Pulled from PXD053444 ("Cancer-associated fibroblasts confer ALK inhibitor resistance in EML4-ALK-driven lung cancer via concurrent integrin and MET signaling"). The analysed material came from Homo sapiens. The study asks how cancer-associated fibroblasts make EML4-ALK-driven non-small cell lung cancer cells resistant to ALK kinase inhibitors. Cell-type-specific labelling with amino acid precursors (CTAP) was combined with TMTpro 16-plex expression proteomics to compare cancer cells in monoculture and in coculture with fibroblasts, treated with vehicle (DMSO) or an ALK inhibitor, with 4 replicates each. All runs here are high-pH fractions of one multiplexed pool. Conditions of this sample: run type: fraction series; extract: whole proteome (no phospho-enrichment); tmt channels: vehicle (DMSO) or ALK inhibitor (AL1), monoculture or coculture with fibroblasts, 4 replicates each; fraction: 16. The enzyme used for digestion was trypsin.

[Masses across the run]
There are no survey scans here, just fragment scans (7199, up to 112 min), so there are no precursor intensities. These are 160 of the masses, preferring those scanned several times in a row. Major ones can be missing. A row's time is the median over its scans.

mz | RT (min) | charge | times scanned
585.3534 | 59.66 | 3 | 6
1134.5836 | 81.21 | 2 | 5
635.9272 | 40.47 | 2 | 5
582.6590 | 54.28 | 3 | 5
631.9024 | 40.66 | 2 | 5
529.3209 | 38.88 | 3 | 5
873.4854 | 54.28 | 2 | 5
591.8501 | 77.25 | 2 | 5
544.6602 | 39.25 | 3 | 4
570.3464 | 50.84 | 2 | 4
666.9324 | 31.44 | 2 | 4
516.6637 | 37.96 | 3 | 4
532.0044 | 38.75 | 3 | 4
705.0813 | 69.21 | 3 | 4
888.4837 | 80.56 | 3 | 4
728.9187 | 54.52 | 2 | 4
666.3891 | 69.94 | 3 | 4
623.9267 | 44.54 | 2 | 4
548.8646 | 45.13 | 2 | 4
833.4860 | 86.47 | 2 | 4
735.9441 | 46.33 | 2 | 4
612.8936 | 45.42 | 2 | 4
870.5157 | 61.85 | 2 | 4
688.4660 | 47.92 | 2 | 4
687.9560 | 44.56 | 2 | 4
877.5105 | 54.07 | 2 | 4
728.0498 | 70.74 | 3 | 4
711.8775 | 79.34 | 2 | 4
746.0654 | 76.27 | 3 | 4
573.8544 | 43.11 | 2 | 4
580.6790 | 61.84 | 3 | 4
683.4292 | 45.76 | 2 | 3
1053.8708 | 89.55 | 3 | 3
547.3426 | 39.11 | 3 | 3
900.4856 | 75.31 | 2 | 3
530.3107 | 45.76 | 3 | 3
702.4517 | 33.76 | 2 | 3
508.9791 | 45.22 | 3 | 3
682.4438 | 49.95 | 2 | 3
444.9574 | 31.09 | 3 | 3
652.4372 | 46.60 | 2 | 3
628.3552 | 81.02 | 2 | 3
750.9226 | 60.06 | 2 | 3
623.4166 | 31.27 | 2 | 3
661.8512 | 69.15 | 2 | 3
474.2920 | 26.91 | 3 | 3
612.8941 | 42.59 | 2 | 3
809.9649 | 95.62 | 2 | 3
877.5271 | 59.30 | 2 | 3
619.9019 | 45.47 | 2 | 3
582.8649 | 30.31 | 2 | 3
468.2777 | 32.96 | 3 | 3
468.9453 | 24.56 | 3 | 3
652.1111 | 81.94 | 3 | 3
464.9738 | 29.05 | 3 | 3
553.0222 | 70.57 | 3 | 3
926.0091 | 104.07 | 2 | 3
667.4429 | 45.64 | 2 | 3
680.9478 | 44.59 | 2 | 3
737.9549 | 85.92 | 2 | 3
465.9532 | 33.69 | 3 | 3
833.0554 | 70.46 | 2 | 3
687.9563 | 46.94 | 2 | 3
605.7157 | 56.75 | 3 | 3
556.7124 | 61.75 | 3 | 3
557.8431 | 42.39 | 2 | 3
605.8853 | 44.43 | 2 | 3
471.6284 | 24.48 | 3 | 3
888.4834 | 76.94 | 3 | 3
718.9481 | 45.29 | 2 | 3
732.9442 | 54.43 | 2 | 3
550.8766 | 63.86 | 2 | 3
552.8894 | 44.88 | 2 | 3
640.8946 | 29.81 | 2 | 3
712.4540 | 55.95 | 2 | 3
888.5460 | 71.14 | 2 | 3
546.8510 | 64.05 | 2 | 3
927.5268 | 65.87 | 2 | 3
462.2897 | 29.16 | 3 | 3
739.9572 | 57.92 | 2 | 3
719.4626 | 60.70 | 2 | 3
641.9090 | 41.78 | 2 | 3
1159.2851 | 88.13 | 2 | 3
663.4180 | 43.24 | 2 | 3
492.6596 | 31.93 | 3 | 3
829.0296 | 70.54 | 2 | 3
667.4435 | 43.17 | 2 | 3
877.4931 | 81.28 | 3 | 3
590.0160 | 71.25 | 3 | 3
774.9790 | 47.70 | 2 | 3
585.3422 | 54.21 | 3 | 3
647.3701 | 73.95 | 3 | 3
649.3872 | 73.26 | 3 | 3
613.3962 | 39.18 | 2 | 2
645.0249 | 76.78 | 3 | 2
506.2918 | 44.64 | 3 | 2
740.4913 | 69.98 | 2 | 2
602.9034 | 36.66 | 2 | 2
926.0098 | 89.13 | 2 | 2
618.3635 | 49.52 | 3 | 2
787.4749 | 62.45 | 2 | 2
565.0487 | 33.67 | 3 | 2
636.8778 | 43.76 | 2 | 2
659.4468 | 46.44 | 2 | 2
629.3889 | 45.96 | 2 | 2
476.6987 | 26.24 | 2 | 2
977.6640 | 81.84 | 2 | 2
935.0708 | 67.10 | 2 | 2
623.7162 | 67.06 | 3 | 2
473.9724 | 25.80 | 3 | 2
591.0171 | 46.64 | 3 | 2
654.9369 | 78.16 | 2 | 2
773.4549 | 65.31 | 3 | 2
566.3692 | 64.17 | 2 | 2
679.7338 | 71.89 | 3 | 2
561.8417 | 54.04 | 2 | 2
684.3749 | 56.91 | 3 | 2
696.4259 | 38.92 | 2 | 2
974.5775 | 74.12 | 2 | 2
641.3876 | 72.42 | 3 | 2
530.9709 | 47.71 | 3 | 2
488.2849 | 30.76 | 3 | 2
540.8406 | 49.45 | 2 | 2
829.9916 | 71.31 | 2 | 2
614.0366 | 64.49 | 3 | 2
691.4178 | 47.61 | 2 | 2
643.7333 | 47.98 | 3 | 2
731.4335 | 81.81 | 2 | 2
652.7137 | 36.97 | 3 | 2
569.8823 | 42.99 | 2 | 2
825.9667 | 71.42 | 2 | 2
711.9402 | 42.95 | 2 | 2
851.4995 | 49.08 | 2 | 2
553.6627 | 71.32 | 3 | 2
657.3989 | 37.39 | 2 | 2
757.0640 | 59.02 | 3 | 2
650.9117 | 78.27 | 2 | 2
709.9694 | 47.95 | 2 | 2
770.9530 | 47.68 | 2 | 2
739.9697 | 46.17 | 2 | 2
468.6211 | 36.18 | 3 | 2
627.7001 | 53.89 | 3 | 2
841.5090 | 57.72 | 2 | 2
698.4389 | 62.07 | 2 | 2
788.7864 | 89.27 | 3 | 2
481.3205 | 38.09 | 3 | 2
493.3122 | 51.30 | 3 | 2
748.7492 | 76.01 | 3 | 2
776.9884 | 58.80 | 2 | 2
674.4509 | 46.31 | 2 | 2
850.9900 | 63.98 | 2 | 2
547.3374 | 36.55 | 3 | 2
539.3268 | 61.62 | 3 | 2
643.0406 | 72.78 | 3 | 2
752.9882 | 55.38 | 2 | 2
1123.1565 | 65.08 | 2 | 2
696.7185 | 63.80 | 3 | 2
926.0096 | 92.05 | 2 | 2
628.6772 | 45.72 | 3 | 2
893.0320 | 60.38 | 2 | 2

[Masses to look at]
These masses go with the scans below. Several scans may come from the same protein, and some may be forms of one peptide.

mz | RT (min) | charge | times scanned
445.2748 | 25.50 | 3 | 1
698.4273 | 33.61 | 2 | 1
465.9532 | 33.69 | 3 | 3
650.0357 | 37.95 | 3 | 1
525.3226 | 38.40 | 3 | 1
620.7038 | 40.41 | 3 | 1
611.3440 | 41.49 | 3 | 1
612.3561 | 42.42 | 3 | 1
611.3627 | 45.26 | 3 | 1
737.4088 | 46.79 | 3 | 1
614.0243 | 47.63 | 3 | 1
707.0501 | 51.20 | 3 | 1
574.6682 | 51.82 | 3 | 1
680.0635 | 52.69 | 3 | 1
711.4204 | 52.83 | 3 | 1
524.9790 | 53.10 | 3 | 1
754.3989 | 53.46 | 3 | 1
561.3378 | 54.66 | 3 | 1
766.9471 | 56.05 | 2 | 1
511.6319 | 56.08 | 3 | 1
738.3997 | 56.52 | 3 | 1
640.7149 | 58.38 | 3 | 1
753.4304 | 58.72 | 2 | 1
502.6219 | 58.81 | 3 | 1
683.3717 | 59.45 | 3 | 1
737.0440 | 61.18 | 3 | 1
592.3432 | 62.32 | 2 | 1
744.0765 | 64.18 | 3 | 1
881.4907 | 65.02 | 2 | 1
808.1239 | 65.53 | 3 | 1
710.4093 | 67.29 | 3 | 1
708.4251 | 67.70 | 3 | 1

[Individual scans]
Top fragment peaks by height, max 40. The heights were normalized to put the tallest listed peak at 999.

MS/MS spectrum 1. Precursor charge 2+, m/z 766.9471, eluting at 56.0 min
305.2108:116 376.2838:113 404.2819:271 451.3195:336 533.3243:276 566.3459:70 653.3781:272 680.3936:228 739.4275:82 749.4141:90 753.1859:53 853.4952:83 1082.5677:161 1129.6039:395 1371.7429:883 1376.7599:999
Call: (+304.21)-VEFSISDK(+304.21), high, 99%
Peak annotations:
376.2838 a1
404.2819 b1
451.3195 y1
533.3243 b2
566.3459 y2
653.3781 y3
680.3936 b3
749.4141 b4-H2O
853.4952 y5
1082.5677 b7
1129.6039 y7

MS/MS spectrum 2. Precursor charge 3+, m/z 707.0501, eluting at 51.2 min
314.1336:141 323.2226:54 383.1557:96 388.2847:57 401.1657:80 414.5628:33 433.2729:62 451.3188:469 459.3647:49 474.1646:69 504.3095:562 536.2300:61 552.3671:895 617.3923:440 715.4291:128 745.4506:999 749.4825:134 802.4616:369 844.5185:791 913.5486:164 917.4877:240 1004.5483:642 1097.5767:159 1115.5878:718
Call: (+304.21)-AGALQVC(+57.02)PTDSYTK(+304.21), high, 99%
Peak annotations:
314.1336 internal PTD
401.1657 internal PTDS
433.2729 b2
451.3188 y1
474.1646 internal C(+57.02)PTD
504.3095 b3
552.3671 y2
617.3923 b4
715.4291 y3
745.4506 b5
802.4616 y4
844.5185 b6
917.4877 y5
1004.5483 b7
1097.5767 y7-H2O
1115.5878 y7

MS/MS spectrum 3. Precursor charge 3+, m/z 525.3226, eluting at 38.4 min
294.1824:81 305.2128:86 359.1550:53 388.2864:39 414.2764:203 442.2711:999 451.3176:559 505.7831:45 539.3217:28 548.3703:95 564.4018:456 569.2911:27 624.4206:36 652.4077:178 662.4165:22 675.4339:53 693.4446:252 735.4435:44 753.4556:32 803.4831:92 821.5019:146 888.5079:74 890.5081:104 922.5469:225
Call: (+304.21)-HPLTQELK(+304.21), high, 99%
Peak annotations:
305.2128 tag ion
359.1550 internal TQE
414.2764 a1
442.2711 b1
451.3176 y1
505.7831 b6++
539.3217 b2
564.4018 y2
569.2911 internal PLTQE
652.4077 b3
675.4339 y3-H2O
693.4446 y3
735.4435 b4-H2O
753.4556 b4
821.5019 y4
922.5469 y5

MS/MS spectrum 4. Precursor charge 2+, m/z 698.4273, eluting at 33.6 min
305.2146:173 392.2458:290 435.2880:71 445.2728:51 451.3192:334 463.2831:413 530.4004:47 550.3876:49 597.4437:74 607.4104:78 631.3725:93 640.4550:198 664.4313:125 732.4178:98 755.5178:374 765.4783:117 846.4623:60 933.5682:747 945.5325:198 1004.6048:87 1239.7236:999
Call: (+304.21)-SAPATGGVK(+304.21), high, 99%
Peak annotations:
305.2146 tag ion
392.2458 b1
435.2880 a2
445.2728 b2-H2O
451.3192 y1
463.2831 b2
550.3876 y2
607.4104 y3
631.3725 b4
664.4313 y4
732.4178 b5
765.4783 y5
846.4623 b7
933.5682 y7
945.5325 b8
1004.6048 y8

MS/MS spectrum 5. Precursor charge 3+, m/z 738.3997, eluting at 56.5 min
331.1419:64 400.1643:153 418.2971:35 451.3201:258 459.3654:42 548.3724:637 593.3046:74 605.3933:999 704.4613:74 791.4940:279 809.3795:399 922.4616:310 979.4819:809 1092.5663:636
Call: (+304.21)-QC(+57.02)SELGIC(+57.02)AVSVGPK(+304.21), high, 99%
Peak annotations:
331.1419 internal GIC(+57.02)
451.3201 y1
548.3724 y2
593.3046 b2
605.3933 y3
704.4613 y4
791.4940 y5
809.3795 b4
922.4616 b5
979.4819 b6
1092.5663 b7

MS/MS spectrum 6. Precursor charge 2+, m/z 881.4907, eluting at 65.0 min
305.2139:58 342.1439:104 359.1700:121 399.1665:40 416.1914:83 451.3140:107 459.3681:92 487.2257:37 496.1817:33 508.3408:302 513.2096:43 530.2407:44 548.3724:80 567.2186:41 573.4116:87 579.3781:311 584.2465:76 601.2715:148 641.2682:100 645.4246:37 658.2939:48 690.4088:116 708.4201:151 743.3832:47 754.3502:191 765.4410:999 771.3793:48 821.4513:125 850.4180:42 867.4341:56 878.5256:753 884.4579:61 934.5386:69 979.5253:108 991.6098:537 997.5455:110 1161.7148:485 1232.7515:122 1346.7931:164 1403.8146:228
Call: NPFGNAGLLLGEAGK(+304.21), high, 99%
Peak annotations:
305.2139 tag ion
342.1439 b3-NH3
359.1700 b3
399.1665 b4-NH3
416.1914 b4
487.2257 internal PFGNA
508.3408 y2
513.2096 b5-NH3
530.2407 b5
579.3781 y3
584.2465 b6-NH3
601.2715 b6
641.2682 b7-NH3
658.2939 b7
690.4088 y4-H2O
708.4201 y4
743.3832 a8
754.3502 b8-NH3
765.4410 y5
771.3793 b8
867.4341 b9-NH3
878.5256 y6
884.4579 b9
979.5253 b10-H2O
991.6098 y7
997.5455 b10
1161.7148 y9
1232.7515 y10
1346.7931 y11
1403.8146 y12

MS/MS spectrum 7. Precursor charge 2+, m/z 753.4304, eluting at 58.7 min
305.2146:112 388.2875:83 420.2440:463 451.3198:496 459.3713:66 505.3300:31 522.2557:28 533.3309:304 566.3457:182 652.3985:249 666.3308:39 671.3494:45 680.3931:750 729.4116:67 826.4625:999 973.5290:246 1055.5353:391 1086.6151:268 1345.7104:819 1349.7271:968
Call: (+304.21)-DLFPYDK(+304.21), high, 99%
Peak annotations:
305.2146 tag ion
420.2440 b1
451.3198 y1
505.3300 a2
566.3457 y2
652.3985 a3
680.3931 b3
729.4116 y3
826.4625 y4
973.5290 y5
1055.5353 b6
1086.6151 y6

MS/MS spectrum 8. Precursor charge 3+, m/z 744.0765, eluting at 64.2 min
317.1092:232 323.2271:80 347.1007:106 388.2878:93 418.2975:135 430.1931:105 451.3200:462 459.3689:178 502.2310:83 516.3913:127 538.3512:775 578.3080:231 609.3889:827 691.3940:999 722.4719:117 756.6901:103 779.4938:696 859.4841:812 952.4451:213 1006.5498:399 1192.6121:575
Call: (+304.21)-TGDLPAFGEC(+57.02)VGIASK(+304.21), high, 99%
Peak annotations:
347.1007 internal GEC(+57.02)
451.3200 y1
502.2310 internal PAFGE
538.3512 y2
578.3080 b3
609.3889 y3
691.3940 b4
722.4719 y4
779.4938 y5
859.4841 b6
1006.5498 b7
1192.6121 b9

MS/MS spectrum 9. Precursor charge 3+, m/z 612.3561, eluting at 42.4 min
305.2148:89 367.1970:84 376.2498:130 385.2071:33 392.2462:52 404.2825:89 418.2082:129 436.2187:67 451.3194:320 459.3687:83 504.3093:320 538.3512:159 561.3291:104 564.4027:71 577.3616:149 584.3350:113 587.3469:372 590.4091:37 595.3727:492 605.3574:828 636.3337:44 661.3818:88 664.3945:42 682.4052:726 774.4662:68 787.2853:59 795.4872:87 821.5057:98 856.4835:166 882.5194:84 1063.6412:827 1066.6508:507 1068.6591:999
Call: (+304.21)-AQTPPGPSLSGSK(+304.21), high, 99%
Peak annotations:
305.2148 tag ion
376.2498 b1
385.2071 internal PSLS
436.2187 internal PPGPS
451.3194 y1
504.3093 b2
538.3512 y2
577.3616 a3
587.3469 b3-H2O
595.3727 y3
605.3574 b3
664.3945 y4-H2O
682.4052 y4
795.4872 y5
856.4835 b6
882.5194 y6

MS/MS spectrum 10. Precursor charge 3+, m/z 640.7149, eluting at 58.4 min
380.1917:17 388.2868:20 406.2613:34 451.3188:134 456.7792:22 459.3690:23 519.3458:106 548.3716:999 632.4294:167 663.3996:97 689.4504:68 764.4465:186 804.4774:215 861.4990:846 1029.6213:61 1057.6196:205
Call: (+304.21)-TLLGDGPVVTDPK(+304.21), high, 99%
Peak annotations:
406.2613 b1
451.3188 y1
519.3458 b2
548.3716 y2
632.4294 b3
663.3996 y3
689.4504 b4
764.4465 y4
804.4774 b5
861.4990 b6
1029.6213 a8
1057.6196 b8

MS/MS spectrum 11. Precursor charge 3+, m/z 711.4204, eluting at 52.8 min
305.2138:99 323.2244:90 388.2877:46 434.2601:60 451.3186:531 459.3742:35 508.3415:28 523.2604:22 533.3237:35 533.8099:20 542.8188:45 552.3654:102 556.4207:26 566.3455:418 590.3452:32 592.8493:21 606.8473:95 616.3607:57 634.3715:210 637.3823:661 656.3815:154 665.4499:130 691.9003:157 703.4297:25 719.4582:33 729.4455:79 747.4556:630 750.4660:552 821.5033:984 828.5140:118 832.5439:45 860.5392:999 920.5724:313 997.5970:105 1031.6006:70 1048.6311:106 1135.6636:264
Call: (+304.21)-EVTLIHSQVALADK(+304.21), fairly high, 90%
Peak annotations:
305.2138 tag ion
434.2601 b1
451.3186 y1
533.3237 b2
533.8099 b7-H2O++
542.8188 b7++
566.3455 y2
606.8473 b8++
616.3607 b3-H2O
634.3715 b3
637.3823 y3
656.3815 b9++
691.9003 b10++
719.4582 a4
729.4455 b4-H2O
747.4556 b4
750.4660 y4
821.5033 y5
832.5439 a5
860.5392 b5
920.5724 y6
997.5970 b6
1031.6006 y7-NH3
1048.6311 y7
1135.6636 y8

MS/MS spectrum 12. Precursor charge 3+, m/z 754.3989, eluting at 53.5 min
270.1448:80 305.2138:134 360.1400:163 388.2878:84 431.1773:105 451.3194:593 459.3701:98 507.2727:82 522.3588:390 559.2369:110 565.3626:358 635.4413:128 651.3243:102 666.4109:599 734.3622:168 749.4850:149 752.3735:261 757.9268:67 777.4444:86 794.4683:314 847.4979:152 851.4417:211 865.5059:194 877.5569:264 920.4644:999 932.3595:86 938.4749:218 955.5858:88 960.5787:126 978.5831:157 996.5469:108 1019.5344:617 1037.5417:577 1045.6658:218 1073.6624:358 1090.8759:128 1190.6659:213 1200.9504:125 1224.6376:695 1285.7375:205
Call: (+304.21)-SDGSTVSVPMMAQTNK(+304.21), high, 99%
Peak annotations:
305.2138 tag ion
360.1400 internal PMM
431.1773 internal PMMA
451.3194 y1
507.2727 b2
559.2369 internal PMMAQ
565.3626 y2
651.3243 b4
666.4109 y3
734.3622 b5-H2O
752.3735 b5
777.4444 y4-NH3
794.4683 y4
847.4979 y5-H2O
851.4417 b6
865.5059 y5
920.4644 b7-H2O
938.4749 b7
996.5469 y6
1019.5344 b8-H2O
1037.5417 b8
1224.6376 y8
Apparently also in the isolation window: (+304.21)-SRAVELLPDGTANLAK(+304.21), 3+, precursor 755.11. Ions: y2 522.3588, y3 635.4413, y4 749.4850, b6 960.5787, y7 978.5831, b7 1073.6624, y9 1190.6659, b9 1285.7375

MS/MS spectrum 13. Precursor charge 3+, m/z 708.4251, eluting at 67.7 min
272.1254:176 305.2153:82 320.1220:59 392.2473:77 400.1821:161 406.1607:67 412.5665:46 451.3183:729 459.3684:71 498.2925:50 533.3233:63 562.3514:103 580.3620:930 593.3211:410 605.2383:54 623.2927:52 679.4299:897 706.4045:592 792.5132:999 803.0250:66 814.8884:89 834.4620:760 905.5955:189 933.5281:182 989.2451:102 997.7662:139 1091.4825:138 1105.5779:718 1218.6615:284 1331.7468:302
Call: (+304.21)-SSNIQVGDLIIVEK(+304.21), high, 99%
Peak annotations:
272.1254 internal VGD
305.2153 tag ion
392.2473 b1
400.1821 internal QVGD
451.3183 y1
562.3514 y2-H2O
580.3620 y2
593.3211 b3
679.4299 y3
706.4045 b4
792.5132 y4
834.4620 b5
905.5955 y5
933.5281 b6
1105.5779 b8
1218.6615 b9
1331.7468 b10

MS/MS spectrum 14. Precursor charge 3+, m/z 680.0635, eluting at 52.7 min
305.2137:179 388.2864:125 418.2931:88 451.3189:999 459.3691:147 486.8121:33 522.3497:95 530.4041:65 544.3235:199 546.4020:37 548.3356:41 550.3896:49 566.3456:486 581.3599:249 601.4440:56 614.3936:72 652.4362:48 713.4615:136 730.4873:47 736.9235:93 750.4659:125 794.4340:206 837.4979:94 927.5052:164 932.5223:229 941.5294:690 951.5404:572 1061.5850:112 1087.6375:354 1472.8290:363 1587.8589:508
Call: (+304.21)-GLRVLEDNSALDK(+304.21), high, 99%
Peak annotations:
305.2137 tag ion
451.3189 y1
486.8121 b6++
544.3235 b7++
548.3356 y2-H2O
566.3456 y2
614.3936 b3-NH3
713.4615 b4-NH3
730.4873 b4
736.9235 b11++
750.4659 y4
794.4340 b12++
837.4979 y5
951.5404 y6
1087.6375 b7
1472.8290 b11
1587.8589 b12

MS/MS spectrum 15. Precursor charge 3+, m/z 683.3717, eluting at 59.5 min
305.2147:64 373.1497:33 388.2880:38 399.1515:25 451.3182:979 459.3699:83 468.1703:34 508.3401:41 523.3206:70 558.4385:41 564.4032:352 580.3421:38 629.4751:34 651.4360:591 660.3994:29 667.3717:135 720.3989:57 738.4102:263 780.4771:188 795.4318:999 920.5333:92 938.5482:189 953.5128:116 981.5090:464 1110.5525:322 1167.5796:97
Call: (+304.21)-FAGSAGWEGTESLK(+304.21), high, 99%
Peak annotations:
305.2147 tag ion
373.1497 internal GWE
451.3182 y1
523.3206 b2
564.4032 y2
580.3421 b3
651.4360 y3
667.3717 b4
720.3989 b5-H2O
738.4102 b5
780.4771 y4
795.4318 b6
920.5333 y6-H2O
938.5482 y6
953.5128 a7
981.5090 b7
1110.5525 b8
1167.5796 b9

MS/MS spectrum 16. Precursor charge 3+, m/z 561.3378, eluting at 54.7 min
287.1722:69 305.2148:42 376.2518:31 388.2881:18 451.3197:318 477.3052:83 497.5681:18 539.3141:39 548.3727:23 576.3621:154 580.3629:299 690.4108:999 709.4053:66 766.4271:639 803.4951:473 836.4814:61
Call: (+304.21)-ATVNLLGEEK(+304.21), high, 99%
Peak annotations:
305.2148 tag ion
376.2518 b1
451.3197 y1
548.3727 a3
576.3621 b3
580.3629 y2
690.4108 b4
709.4053 y3
766.4271 y4
803.4951 b5

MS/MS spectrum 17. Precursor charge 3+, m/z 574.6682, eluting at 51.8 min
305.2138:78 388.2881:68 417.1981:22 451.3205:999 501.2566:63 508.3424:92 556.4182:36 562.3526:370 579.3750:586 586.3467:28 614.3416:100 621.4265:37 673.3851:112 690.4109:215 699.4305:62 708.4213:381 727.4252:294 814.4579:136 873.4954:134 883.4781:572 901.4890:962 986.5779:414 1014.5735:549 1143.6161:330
Call: ASWRIISSIEQK(+304.21), high, 99%
Peak annotations:
305.2138 tag ion
417.1981 internal SSIE
451.3205 y1
501.2566 b4
562.3526 y2-NH3
579.3750 y2
586.3467 a5
614.3416 b5
690.4109 y3-H2O
699.4305 a6
708.4213 y3
727.4252 b6
814.4579 b7
873.4954 a8
883.4781 b8-H2O
901.4890 b8
986.5779 a9
1014.5735 b9
1143.6161 b10

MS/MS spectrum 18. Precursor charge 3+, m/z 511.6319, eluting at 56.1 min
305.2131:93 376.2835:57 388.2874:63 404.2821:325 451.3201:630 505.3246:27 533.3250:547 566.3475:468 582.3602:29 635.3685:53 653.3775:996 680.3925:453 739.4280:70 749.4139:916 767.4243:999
Same neutral mass as scan 1, in a different charge state and at about the same time. Recurring here: scan 1's b1, b2, b3, y1, y2 and y3.
Call: (+304.21)-VEFSISDK(+304.21), high, 99%
Peak annotations:
305.2131 tag ion
376.2835 a1
404.2821 b1
451.3201 y1
505.3246 a2
533.3250 b2
566.3475 y2
635.3685 y3-H2O
653.3775 y3
680.3925 b3
739.4280 a4
749.4139 b4-H2O
767.4243 b4

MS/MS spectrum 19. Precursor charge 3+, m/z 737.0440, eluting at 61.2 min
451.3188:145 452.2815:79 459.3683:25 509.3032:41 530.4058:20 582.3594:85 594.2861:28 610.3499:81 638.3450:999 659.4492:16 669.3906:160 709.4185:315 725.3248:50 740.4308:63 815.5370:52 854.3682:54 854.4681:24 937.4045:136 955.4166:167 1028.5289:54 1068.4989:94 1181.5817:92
Call: (+304.21)-EC(+57.02)METLLSSNASMK(+304.21), high, 99%
Peak annotations:
451.3188 y1
582.3594 y2
594.2861 b2
669.3906 y3
725.3248 b3
740.4308 y4
854.3682 b4
854.4681 y5
937.4045 b5-H2O
955.4166 b5
1028.5289 y7
1068.4989 b6
1181.5817 b7

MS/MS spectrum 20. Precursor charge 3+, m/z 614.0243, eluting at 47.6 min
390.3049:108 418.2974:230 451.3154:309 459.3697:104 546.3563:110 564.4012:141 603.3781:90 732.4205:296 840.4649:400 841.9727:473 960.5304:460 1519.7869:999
Call: (+304.21)-LQGEIDRC(+57.02)LK(+304.21), high, 99%
Peak annotations:
390.3049 a1
418.2974 b1
451.3154 y1
546.3563 b2
564.4012 y2
603.3781 b3
732.4205 b4
960.5304 b6

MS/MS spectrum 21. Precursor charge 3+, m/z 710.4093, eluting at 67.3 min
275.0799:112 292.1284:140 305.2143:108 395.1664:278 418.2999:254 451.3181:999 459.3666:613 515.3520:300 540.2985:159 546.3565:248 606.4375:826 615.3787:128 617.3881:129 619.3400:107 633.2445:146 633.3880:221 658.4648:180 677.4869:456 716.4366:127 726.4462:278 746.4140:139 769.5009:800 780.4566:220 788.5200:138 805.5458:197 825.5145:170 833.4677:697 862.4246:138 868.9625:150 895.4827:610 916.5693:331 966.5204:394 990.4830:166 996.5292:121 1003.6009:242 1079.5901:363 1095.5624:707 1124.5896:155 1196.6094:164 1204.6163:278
Call: (+304.21)-IQSFDAETQQLLK(+304.21), high, 99%
Peak annotations:
305.2143 tag ion
418.2999 b1
451.3181 y1
546.3565 b2
615.3787 b3-H2O
633.3880 b3
677.4869 y3
780.4566 b4
788.5200 y4-NH3
805.5458 y4
895.4827 b5
916.5693 y5-NH3
966.5204 b6
1095.5624 b7
1196.6094 b8

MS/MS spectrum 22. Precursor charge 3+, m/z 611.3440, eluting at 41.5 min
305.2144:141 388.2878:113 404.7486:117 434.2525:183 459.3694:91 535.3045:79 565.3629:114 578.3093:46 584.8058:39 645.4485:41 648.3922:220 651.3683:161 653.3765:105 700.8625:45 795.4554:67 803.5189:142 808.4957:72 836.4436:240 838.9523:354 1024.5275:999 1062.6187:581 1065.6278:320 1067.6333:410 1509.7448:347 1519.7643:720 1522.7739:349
Call: (+304.21)-ETLFNDSRNK(+304.21), high, 99%
Peak annotations:
305.2144 tag ion
404.7486 y4++
434.2525 b1
535.3045 b2
565.3629 y2
648.3922 b3
795.4554 b4
808.4957 y4
1024.5275 b6

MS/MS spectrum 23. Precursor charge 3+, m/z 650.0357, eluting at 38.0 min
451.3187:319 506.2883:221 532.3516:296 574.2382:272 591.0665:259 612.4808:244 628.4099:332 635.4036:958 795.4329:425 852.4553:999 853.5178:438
Call: (+304.21)-ARLPQPEGC(+57.02)PSK(+304.21), fairly high, 90%
Peak annotations:
451.3187 y1
532.3516 b2
628.4099 b3-NH3
635.4036 y3
795.4329 y4
852.4553 y5
853.5178 b5-NH3

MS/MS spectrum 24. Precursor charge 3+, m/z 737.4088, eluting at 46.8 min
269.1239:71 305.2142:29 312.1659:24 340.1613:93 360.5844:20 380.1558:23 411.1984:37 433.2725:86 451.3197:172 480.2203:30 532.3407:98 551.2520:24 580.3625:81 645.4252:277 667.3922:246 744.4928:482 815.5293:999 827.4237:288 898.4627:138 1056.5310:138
Call: (+304.21)-QVLVAPGNAGTAC(+57.02)SEK(+304.21), high, 99%
Peak annotations:
269.1239 internal PGN
305.2142 tag ion
340.1613 internal APGN
433.2725 b1
451.3197 y1
532.3407 b2
580.3625 y2
645.4252 b3
667.3922 y3
744.4928 b4
815.5293 b5
827.4237 y4
898.4627 y5
1056.5310 y7

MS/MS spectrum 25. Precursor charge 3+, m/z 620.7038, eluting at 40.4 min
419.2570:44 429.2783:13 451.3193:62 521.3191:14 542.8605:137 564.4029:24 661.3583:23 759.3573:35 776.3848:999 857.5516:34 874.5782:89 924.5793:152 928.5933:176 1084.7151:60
Call: (+304.21)-NQNDPLPGRIK(+304.21), high, 99%
Peak annotations:
419.2570 b1
429.2783 y5-NH3++
451.3193 y1
521.3191 internal PLPGR
542.8605 y7++
564.4029 y2
661.3583 b3
759.3573 b4-NH3
776.3848 b4
857.5516 y5-NH3
874.5782 y5
1084.7151 y7

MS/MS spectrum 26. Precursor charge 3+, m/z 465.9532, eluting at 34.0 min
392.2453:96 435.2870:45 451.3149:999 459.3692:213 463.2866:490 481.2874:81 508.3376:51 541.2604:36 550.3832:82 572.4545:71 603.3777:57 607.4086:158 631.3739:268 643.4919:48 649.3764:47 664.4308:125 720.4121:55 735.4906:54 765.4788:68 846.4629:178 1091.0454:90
The same neutral mass as scan 4, at another charge and at about the same time. The peaks in common include that scan's b2, b4, b7, y1, y2, y3, y4 and y5.
Call: (+304.21)-SAPATGGVK(+304.21), high, 99%
Peak annotations:
392.2453 b1
435.2870 a2
451.3149 y1
463.2866 b2
550.3832 y2
603.3777 a4
607.4086 y3
631.3739 b4
664.4308 y4
765.4788 y5
846.4629 b7

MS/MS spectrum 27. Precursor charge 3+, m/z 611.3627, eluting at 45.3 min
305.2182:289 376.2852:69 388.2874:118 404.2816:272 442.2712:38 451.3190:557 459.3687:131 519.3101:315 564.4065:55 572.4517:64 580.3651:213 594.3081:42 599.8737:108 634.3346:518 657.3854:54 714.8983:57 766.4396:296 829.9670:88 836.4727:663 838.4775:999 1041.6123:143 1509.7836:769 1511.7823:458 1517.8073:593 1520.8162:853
Call: (+304.21)-VDDK(+304.21)WEK(+304.21), high, 99%
Peak annotations:
376.2852 a1
404.2816 b1
451.3190 y1
519.3101 b2
580.3651 y2
599.8737 y4++
634.3346 b3
657.3854 y5++
714.8983 y6++
766.4396 y3

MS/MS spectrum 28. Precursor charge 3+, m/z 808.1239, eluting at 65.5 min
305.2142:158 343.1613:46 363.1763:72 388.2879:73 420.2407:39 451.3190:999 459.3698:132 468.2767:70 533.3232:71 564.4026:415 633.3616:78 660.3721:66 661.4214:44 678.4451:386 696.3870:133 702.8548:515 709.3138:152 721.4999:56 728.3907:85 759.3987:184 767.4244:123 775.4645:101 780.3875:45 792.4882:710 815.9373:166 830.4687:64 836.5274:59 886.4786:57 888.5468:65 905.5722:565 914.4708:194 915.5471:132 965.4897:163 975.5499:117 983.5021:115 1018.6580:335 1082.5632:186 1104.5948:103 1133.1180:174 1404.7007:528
Call: (+304.21)-GRDTLQEANDILNNLK(+304.21), high, 99%
Peak annotations:
305.2142 tag ion
343.1613 internal NDI
451.3190 y1
564.4026 y2
633.3616 b3
661.4214 y3-NH3
678.4451 y3
702.8548 b10++
759.3987 b11++
775.4645 y4-NH3
792.4882 y4
815.9373 b12++
830.4687 b5-NH3
888.5468 y5-NH3
905.5722 y5
975.5499 b6
1018.6580 y6
1104.5948 b7
1404.7007 b10

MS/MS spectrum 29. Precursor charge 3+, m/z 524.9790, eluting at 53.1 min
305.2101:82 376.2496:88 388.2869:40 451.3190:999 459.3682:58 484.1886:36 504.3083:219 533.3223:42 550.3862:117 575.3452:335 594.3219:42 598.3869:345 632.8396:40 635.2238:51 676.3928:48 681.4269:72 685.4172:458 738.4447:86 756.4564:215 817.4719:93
Call: (+304.21)-AQAELASFK(+304.21), high, 99%
Peak annotations:
376.2496 b1
451.3190 y1
504.3083 b2
575.3452 b3
598.3869 y2
685.4172 y3
738.4447 y4-H2O
756.4564 y4
817.4719 b5

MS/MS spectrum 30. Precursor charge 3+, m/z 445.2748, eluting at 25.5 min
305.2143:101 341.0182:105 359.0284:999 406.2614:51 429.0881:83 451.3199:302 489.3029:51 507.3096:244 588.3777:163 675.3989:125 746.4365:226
Call: (+304.21)-TTPAAHK(+304.21), high, 99%
Peak annotations:
305.2143 tag ion
406.2614 b1
451.3199 y1
489.3029 b2-H2O
507.3096 b2
588.3777 y2
675.3989 b4
746.4365 b5

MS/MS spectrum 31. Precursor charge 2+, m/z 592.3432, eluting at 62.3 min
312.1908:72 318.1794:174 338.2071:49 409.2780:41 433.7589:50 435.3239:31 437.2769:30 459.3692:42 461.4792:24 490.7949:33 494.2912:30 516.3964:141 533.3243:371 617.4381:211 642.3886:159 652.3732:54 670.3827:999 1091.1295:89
Call: (+304.21)-LDHPVLW, low, 60%
Peak annotations:
318.1794 y2
433.7589 b5++
533.3243 b2
642.3886 a3
652.3732 b3-H2O
670.3827 b3

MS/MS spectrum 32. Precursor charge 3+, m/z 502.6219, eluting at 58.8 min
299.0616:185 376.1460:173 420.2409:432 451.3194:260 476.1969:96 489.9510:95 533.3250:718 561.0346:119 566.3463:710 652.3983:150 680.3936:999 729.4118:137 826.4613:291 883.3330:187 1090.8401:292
The same neutral mass as scan 7, at another charge and at about the same time. The peaks in common include that scan's b1, b3, y1, y2, y3 and y4.
Call: (+304.21)-DLFPYDK(+304.21), high, 99%
Peak annotations:
420.2409 b1
451.3194 y1
533.3250 b2
566.3463 y2
652.3983 a3
680.3936 b3
729.4118 y3
826.4613 y4

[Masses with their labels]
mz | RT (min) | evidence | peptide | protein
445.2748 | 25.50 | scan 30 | (+304.21)-TTPAAHK(+304.21) | MIF4GD
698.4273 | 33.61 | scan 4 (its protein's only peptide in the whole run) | (+304.21)-SAPATGGVK(+304.21) | H3C1 (or a close relative) (rests on one peptide)
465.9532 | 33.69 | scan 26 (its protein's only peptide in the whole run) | (+304.21)-SAPATGGVK(+304.21) | H3C1 (or a close relative) (rests on one peptide)
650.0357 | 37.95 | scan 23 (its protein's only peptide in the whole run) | (+304.21)-ARLPQPEGC(+57.02)PSK(+304.21) | PTK7 (rests on one peptide)
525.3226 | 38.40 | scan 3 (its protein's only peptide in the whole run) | (+304.21)-HPLTQELK(+304.21) | MRPS6 (rests on one peptide)
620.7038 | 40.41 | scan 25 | (+304.21)-NQNDPLPGRIK(+304.21) | CSDE1
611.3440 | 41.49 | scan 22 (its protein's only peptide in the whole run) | (+304.21)-ETLFNDSRNK(+304.21) | GRIPAP1 (rests on one peptide)
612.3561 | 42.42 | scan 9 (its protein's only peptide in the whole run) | (+304.21)-AQTPPGPSLSGSK(+304.21) | SRRM2 (rests on one peptide)
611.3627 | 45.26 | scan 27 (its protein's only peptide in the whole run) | (+304.21)-VDDK(+304.21)WEK(+304.21) | VPS35 (rests on one peptide)
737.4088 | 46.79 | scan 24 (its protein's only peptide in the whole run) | (+304.21)-QVLVAPGNAGTAC(+57.02)SEK(+304.21) | GART (rests on one peptide)
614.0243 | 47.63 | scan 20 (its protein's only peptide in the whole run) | (+304.21)-LQGEIDRC(+57.02)LK(+304.21) | CNOT3 (rests on one peptide)
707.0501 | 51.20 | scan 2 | (+304.21)-AGALQVC(+57.02)PTDSYTK(+304.21) | TLN2
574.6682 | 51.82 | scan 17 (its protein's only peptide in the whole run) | ASWRIISSIEQK(+304.21) | YWHAE (rests on one peptide)
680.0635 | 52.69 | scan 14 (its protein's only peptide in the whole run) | (+304.21)-GLRVLEDNSALDK(+304.21) | DPP4 (rests on one peptide)
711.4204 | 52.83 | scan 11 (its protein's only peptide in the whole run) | (+304.21)-EVTLIHSQVALADK(+304.21) | AIFM2 (rests on one peptide)
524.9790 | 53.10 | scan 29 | (+304.21)-AQAELASFK(+304.21) | GOLGB1
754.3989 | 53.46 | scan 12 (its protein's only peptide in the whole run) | (+304.21)-SDGSTVSVPMMAQTNK(+304.21) | SERPINE1 (rests on one peptide)
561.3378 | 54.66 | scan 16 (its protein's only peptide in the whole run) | (+304.21)-ATVNLLGEEK(+304.21) | REEP5 (rests on one peptide)
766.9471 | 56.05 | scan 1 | (+304.21)-VEFSISDK(+304.21) | CSDE1
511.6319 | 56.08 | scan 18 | (+304.21)-VEFSISDK(+304.21) | CSDE1
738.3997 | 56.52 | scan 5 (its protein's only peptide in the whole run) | (+304.21)-QC(+57.02)SELGIC(+57.02)AVSVGPK(+304.21) | NFKB2 (rests on one peptide)
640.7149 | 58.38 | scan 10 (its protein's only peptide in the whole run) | (+304.21)-TLLGDGPVVTDPK(+304.21) | ARHGDIB (rests on one peptide)
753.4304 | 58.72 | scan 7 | (+304.21)-DLFPYDK(+304.21) | HDGFL2
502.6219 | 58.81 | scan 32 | (+304.21)-DLFPYDK(+304.21) | HDGFL2
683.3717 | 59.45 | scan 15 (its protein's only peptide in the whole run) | (+304.21)-FAGSAGWEGTESLK(+304.21) | IK (rests on one peptide)
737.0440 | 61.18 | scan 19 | (+304.21)-EC(+57.02)METLLSSNASMK(+304.21) | GOLGB1
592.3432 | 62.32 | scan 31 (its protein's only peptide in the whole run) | (+304.21)-LDHPVLW (uncertain) | OSBPL3, if the peptide is right (rests on one peptide)
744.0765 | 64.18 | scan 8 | (+304.21)-TGDLPAFGEC(+57.02)VGIASK(+304.21) | TLN2
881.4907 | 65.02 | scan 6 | NPFGNAGLLLGEAGK(+304.21) | ACADVL
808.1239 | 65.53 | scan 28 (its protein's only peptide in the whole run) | (+304.21)-GRDTLQEANDILNNLK(+304.21) | LAMC1 (rests on one peptide)
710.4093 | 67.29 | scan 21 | (+304.21)-IQSFDAETQQLLK(+304.21) | MIF4GD
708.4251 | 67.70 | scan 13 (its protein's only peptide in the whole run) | (+304.21)-SSNIQVGDLIIVEK(+304.21) | ATP9A (rests on one peptide)

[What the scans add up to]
- Scans 1, 18 and 25: 2 peptides of Cold shock domain-containing protein E1 (CSDE1, O75534). These scans cover residues 278-288 and 489-496 of its 798 residues.
- Scans 2 and 8: 2 peptides of Talin-2 (TLN2, Q9Y4G6). These scans cover residues 1418-1433 and 1935-1948 of its 2542 residues.
- Scans 19 and 29: 2 peptides of Golgin subfamily B member 1 (GOLGB1, Q14789). These scans cover residues 1712-1725 and 2073-2081 of its 3259 residues.
- Scans 21 and 30: 2 peptides of MIF4G domain-containing protein (MIF4GD, A9UHW6). These scans cover residues 11-23 and 208-214 of its 222 residues.